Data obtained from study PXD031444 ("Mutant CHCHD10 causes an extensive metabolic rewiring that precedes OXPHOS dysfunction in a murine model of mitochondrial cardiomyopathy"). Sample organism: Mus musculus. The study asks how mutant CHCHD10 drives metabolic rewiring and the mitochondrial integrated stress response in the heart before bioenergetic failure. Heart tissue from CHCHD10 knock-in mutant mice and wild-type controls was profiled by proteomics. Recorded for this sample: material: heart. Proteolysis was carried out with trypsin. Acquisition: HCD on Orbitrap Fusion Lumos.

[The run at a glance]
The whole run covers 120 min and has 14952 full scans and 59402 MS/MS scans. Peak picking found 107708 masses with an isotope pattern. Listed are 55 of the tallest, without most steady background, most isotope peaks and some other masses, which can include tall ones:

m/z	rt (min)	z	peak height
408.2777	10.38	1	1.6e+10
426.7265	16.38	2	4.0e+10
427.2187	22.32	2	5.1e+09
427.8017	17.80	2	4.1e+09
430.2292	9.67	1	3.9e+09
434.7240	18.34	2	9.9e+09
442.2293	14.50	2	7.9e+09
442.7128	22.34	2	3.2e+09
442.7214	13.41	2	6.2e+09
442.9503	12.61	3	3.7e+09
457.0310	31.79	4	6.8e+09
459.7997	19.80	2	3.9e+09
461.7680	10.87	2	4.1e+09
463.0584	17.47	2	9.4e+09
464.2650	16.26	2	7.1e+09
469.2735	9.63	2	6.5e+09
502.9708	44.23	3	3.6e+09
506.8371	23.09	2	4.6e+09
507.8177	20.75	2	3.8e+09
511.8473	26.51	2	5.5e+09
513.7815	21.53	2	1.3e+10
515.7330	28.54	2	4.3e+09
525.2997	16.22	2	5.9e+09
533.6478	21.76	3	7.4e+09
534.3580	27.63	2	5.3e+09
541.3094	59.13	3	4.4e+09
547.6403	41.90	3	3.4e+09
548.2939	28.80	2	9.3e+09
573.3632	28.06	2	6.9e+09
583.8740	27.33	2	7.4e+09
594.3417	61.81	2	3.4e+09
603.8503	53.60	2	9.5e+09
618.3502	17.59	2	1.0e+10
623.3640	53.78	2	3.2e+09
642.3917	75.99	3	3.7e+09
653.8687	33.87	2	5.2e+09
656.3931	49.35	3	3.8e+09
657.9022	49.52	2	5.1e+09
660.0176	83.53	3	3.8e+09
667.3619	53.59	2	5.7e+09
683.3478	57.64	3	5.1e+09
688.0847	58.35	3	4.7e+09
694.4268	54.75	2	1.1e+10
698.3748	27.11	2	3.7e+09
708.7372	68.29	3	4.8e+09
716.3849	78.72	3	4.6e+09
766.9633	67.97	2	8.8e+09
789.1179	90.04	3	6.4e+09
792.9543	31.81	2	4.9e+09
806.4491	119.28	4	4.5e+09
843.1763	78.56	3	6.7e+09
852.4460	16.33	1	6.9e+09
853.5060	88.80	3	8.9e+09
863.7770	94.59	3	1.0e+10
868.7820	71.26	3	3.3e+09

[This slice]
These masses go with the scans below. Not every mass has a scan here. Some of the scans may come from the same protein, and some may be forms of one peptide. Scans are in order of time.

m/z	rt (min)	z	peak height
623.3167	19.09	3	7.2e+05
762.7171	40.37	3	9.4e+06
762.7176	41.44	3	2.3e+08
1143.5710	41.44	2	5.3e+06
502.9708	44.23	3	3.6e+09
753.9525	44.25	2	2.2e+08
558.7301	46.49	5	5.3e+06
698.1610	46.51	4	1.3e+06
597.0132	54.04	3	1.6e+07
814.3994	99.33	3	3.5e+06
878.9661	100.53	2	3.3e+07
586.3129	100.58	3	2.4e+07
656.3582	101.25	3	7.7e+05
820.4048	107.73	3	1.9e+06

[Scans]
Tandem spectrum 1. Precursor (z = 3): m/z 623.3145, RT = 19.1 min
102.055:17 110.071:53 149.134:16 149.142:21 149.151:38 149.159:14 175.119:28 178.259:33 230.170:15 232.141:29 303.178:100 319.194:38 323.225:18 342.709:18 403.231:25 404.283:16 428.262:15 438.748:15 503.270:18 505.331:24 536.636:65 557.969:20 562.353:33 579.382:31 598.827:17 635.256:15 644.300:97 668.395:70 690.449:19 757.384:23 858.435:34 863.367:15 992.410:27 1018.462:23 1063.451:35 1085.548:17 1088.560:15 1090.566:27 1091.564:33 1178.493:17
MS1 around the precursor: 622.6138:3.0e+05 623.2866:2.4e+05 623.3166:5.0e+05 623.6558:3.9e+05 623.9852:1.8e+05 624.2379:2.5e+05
Possible peptides:
  VGTK[TMTpro]C[Carbamidomethyl]C[Carbamidomethyl]TLPEDQR (confident)
From: Albumin (Alb, P07724)
Peak assignments: y1 175.119; y2 303.178; y5 644.300; y6 757.384; y7 858.435; y8 1018.462; y9 1178.493; b4 690.449; Imm-E 102.055

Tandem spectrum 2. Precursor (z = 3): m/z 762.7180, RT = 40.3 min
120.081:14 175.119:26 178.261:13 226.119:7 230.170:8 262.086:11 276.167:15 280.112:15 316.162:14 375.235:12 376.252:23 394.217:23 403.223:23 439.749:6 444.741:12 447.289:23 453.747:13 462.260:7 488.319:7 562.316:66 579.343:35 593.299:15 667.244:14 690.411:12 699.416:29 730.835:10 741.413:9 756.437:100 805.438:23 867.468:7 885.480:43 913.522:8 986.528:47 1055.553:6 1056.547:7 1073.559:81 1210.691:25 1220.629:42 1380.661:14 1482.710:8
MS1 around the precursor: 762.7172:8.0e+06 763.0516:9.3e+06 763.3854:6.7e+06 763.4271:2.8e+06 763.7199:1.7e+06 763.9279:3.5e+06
Possible peptides:
  AADK[TMTpro]DTC[Carbamidomethyl]FSTEGPNLVTR (confident)
From: Albumin (Alb, P07724)
Peak assignments: y1 175.119; y2 276.167; y3 375.235; y4 488.319; y6 699.416; y7 756.437; y8 885.480; y9 986.528; y10 1073.559; y11 1220.629; y12 1380.661; b4 690.411; b5 805.438; b5++ 403.223; b6++ 453.747; y8-H2O 867.468; y10-H2O 1055.553; b5-H2O++ 394.217; b6-H2O++ 444.741; internal TC[Carbamidomethyl] 262.086; Imm-F 120.081; y10-H2O isotope 1056.547

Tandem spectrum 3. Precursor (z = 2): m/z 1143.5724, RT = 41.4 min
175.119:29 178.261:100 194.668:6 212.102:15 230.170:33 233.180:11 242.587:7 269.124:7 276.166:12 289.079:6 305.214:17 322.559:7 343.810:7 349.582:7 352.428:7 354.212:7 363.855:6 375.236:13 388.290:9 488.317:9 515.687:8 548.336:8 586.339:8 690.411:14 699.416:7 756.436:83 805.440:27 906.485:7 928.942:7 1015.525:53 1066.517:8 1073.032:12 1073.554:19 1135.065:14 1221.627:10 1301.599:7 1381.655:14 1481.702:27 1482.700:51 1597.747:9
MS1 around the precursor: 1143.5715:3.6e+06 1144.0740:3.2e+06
The same neutral mass as scan 2, at another charge. Shared peaks include scan 2's b5, y1, y2, y3, y4, y6, y7 and y10.
Possible peptides:
  AADK[TMTpro]DTC[Carbamidomethyl]FSTEGPNLVTR (confident)
From: Albumin (Alb, P07724)
Peak assignments: y1 175.119; y2 276.166; y3 375.236; y4 488.317; y6 699.416; y7 756.436; y10 1073.554; y13 1481.702; b4 690.411; b5 805.440; b6 906.485; b7 1066.517; precursor-NH3++ 1135.065; internal GPN 269.124; tag ion 305.214

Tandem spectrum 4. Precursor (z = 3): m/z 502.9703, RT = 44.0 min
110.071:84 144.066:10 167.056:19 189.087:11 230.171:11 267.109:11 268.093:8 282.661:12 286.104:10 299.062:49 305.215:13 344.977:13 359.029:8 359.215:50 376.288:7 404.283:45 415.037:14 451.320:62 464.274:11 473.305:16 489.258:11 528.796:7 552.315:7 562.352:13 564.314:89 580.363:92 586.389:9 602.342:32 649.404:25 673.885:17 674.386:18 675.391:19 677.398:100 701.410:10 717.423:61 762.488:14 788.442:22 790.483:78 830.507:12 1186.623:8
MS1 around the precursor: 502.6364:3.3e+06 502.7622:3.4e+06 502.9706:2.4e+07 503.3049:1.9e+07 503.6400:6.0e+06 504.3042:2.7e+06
Possible peptides:
  [TMTpro]-VC[Carbamidomethyl]LLHEK[TMTpro] (confident)
From: Albumin (Alb, P07724)
Peak assignments: y1 451.320; y2 580.363; y3 717.423; y3++ 359.215; y4 830.507; y6++ 552.315; b1 404.283; b2 564.314; b3 677.398; b4 790.483; b5++ 464.274; b6++ 528.796; y2-H2O 562.352; a1 376.288; a3 649.404; a4 762.488; internal HE 267.109; Imm-H 110.071; tag ion 305.215

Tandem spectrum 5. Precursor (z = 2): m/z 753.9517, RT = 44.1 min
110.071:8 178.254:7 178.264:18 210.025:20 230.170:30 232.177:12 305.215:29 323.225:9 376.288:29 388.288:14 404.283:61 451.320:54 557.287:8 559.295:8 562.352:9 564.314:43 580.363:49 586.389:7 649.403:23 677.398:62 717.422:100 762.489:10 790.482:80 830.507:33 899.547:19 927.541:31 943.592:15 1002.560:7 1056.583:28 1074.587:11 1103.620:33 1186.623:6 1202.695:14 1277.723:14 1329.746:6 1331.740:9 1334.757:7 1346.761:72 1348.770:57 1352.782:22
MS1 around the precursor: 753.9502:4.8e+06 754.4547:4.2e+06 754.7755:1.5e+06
Same neutral mass as scan 4, at another charge and at about the same time. Shared peaks include scan 4's b1, b2, b3, b4, y1, y2, y3 and y4.
Possible peptides:
  [TMTpro]-VC[Carbamidomethyl]LLHEK[TMTpro] (confident)
From: Albumin (Alb, P07724)
Peak assignments: y1 451.320; y2 580.363; y3 717.422; y4 830.507; y5 943.592; y6 1103.620; b1 404.283; b2 564.314; b3 677.398; b4 790.482; b5 927.541; b6 1056.583; y2-H2O 562.352; a1 376.288; a3 649.403; a4 762.489; a5 899.547; Imm-H 110.071; tag ion 305.215

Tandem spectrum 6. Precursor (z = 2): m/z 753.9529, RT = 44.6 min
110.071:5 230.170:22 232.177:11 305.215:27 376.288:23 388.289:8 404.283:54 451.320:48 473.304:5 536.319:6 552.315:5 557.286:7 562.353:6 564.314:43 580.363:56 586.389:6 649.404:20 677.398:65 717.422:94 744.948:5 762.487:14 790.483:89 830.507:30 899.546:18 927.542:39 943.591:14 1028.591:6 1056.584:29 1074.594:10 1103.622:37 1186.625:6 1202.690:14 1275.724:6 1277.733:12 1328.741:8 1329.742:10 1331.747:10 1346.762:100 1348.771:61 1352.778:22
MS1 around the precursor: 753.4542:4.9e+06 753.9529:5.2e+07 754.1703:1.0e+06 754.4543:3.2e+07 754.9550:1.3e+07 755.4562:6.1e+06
The same neutral mass as scan 4, in a different charge state. Shared peaks include scan 4's b2, b3, b4, y1, y2, y3, y4 and y6++.
Possible peptides:
  [TMTpro]-VC[Carbamidomethyl]LLHEK[TMTpro] (confident)
From: Albumin (Alb, P07724)
Peak assignments: y1 451.320; y2 580.363; y3 717.422; y4 830.507; y5 943.591; y6 1103.622; y6++ 552.315; b1 404.283; b2 564.314; b3 677.398; b4 790.483; b5 927.542; b6 1056.584; y2-H2O 562.353; a1 376.288; a2 536.319; a3 649.404; a4 762.487; a5 899.546; a6 1028.591; precursor-H2O++ 744.948; Imm-H 110.071; tag ion 305.215

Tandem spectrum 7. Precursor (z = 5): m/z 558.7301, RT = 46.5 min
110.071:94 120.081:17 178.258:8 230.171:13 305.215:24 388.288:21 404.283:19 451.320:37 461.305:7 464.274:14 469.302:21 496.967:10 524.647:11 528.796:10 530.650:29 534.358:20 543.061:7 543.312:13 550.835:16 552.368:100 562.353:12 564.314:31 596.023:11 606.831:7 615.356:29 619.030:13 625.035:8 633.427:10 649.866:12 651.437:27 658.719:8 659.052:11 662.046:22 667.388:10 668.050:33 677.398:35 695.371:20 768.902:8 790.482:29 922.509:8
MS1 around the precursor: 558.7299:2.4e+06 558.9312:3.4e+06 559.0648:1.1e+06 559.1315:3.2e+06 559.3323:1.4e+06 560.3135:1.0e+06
Compared with scan 6, this peptide measures about 1282.72 Da heavier. Shared peaks include that scan's b1, b2, b3, b4 and y1.
Possible peptides:
  [TMTpro]-VC[Carbamidomethyl]LLHEK[TMTpro]TPVSEHVTK[TMTpro] (confident)
From: Albumin (Alb, P07724)
Peak assignments: y1 451.320; y2 552.368; y3 651.437; y12+++ 667.388; b1 404.283; b2 564.314; b3 677.398; b4 790.482; b5++ 464.274; b6++ 528.796; b7+++ 496.967; b8+++ 530.650; b10+++ 596.023; b11+++ 625.035; b12+++ 668.050; y2-H2O 534.358; y3-H2O 633.427; internal EK[TMTpro] 562.353; Imm-H 110.071; tag ion 305.215

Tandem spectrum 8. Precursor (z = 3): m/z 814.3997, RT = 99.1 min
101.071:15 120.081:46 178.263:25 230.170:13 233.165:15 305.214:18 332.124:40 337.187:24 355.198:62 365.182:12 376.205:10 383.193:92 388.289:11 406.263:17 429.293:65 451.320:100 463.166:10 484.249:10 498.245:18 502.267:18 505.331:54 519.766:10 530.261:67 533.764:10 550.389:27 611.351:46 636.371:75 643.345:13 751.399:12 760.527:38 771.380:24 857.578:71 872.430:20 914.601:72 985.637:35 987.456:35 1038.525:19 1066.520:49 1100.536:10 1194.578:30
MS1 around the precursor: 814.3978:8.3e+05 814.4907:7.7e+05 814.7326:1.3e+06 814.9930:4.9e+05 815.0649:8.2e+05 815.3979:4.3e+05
Possible peptides:
  [TMTpro]-TVMDD[Dehydrated]FAQFLDTC[Carbamidomethyl]C[Carbamidomethyl]K[TMTpro] (fairly confident)
From: Albumin (Alb, P07724)
Peak assignments: y1 451.320; y2 611.351; y3 771.380; y4 872.430; y5 987.456; y6 1100.536; b1 406.263; b2 505.331; b3 636.371; b4 751.399; b7 1066.520; b8 1194.578; a7 1038.525; Imm-Q 101.071; Imm-F 120.081; tag ion 305.214

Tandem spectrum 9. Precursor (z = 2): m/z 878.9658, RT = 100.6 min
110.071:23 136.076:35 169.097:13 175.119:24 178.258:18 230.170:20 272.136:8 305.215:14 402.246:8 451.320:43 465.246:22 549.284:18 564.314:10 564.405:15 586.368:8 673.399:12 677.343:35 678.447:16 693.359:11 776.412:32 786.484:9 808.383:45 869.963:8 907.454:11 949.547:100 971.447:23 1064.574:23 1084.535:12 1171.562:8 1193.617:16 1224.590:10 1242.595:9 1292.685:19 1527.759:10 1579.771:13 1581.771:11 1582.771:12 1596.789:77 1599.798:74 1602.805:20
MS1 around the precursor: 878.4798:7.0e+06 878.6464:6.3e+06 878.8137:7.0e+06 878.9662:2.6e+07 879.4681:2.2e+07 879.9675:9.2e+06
Possible peptides:
  [TMTpro]-C[Carbamidomethyl]VEDYLSAILNR (confident)
From: Albumin (Alb, P07724)
Peak assignments: y1 175.119; y3 402.246; y5 586.368; y6 673.399; y7 786.484; y8 949.547; y9 1064.574; y10 1193.617; y11 1292.685; b1 465.246; b2 564.314; b3 693.359; b4 808.383; b5 971.447; b6 1084.535; b7 1171.562; b8 1242.595; y2-NH3 272.136; b8-H2O 1224.590; precursor-H2O++ 869.963; Imm-Y 136.076; tag ion 305.215

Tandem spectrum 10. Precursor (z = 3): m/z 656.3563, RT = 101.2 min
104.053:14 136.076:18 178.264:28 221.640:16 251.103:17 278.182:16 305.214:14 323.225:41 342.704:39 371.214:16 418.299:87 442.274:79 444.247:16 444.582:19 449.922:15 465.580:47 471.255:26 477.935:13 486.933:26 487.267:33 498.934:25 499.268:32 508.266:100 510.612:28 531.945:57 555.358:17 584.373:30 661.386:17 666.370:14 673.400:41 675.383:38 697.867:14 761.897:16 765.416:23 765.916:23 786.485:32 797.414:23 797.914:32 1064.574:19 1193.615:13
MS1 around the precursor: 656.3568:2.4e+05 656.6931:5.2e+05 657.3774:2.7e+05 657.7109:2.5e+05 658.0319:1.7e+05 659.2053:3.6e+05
Against scan 9, this peptide measures about 210.13 Da heavier. Shared peaks include that scan's y6, y7, y9 and y10. Moved by the same mass: that scan's b1 to 675.383 (b3 here).
Possible peptides:
  [TMTpro]-LPC[Carbamidomethyl]VEDYLSAILNR (fairly confident)
From: Albumin (Alb, P07724)
Peak assignments: y6 673.400; y7 786.485; y9 1064.574; y10 1193.615; b1 418.299; b3 675.383; Imm-Y 136.076; tag ion 305.214

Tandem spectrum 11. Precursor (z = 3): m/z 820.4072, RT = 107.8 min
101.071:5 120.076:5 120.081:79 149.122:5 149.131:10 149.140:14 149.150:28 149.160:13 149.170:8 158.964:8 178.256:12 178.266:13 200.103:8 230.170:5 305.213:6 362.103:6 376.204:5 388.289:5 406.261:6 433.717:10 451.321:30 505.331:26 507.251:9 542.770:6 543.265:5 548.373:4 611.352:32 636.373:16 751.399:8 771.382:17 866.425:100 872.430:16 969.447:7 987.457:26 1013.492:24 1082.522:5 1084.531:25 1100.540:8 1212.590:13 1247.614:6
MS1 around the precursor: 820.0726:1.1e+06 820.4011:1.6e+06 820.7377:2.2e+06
Against scan 8, the neutral mass is about 18.02 Da heavier. Recurring here: that scan's b3, b4, y1, y2, y3, y4, y5 and y6. Moved by the same mass: scan 8's b7 to 1084.531, b8 to 1212.590.
Possible peptides:
  [TMTpro]-TVMDDFAQFLDTC[Carbamidomethyl]C[Carbamidomethyl]K[TMTpro] (fairly confident)
From: Albumin (Alb, P07724)
Peak assignments: y1 451.321; y2 611.352; y3 771.382; y4 872.430; y5 987.457; y6 1100.540; y7 1247.614; b1 406.261; b2 505.331; b3 636.373; b4 751.399; b5 866.425; b6 1013.492; b7 1084.531; b8 1212.590; y5-H2O 969.447; y6-H2O 1082.522; internal AQ 200.103; internal MDD 362.103; Imm-Q 101.071; Imm-F 120.081; tag ion 305.213

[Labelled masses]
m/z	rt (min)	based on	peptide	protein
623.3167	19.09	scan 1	VGTK[TMTpro]C[Carbamidomethyl]C[Carbamidomethyl]TLPEDQR	Alb
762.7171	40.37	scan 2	AADK[TMTpro]DTC[Carbamidomethyl]FSTEGPNLVTR	Alb
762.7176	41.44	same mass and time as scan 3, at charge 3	AADK[TMTpro]DTC[Carbamidomethyl]FSTEGPNLVTR	Alb
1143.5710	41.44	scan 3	AADK[TMTpro]DTC[Carbamidomethyl]FSTEGPNLVTR	Alb
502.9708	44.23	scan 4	[TMTpro]-VC[Carbamidomethyl]LLHEK[TMTpro]	Alb
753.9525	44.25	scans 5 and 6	[TMTpro]-VC[Carbamidomethyl]LLHEK[TMTpro]	Alb
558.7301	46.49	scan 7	[TMTpro]-VC[Carbamidomethyl]LLHEK[TMTpro]TPVSEHVTK[TMTpro]	Alb
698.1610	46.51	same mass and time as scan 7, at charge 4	[TMTpro]-VC[Carbamidomethyl]LLHEK[TMTpro]TPVSEHVTK[TMTpro]	Alb
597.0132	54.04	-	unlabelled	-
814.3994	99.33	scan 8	[TMTpro]-TVMDD[Dehydrated]FAQFLDTC[Carbamidomethyl]C[Carbamidomethyl]K[TMTpro]	Alb
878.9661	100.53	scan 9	[TMTpro]-C[Carbamidomethyl]VEDYLSAILNR	Alb
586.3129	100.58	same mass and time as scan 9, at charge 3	[TMTpro]-C[Carbamidomethyl]VEDYLSAILNR	Alb
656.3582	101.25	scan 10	[TMTpro]-LPC[Carbamidomethyl]VEDYLSAILNR	Alb
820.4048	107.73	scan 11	[TMTpro]-TVMDDFAQFLDTC[Carbamidomethyl]C[Carbamidomethyl]K[TMTpro]	Alb

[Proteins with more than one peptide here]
- Scans 1, 2, 3, 4, 5, 6, 7, 8, 9, 10 and 11: 7 peptides of Albumin (Alb, P07724). These scans cover residues 457-499 and 570-602 of its 608 residues.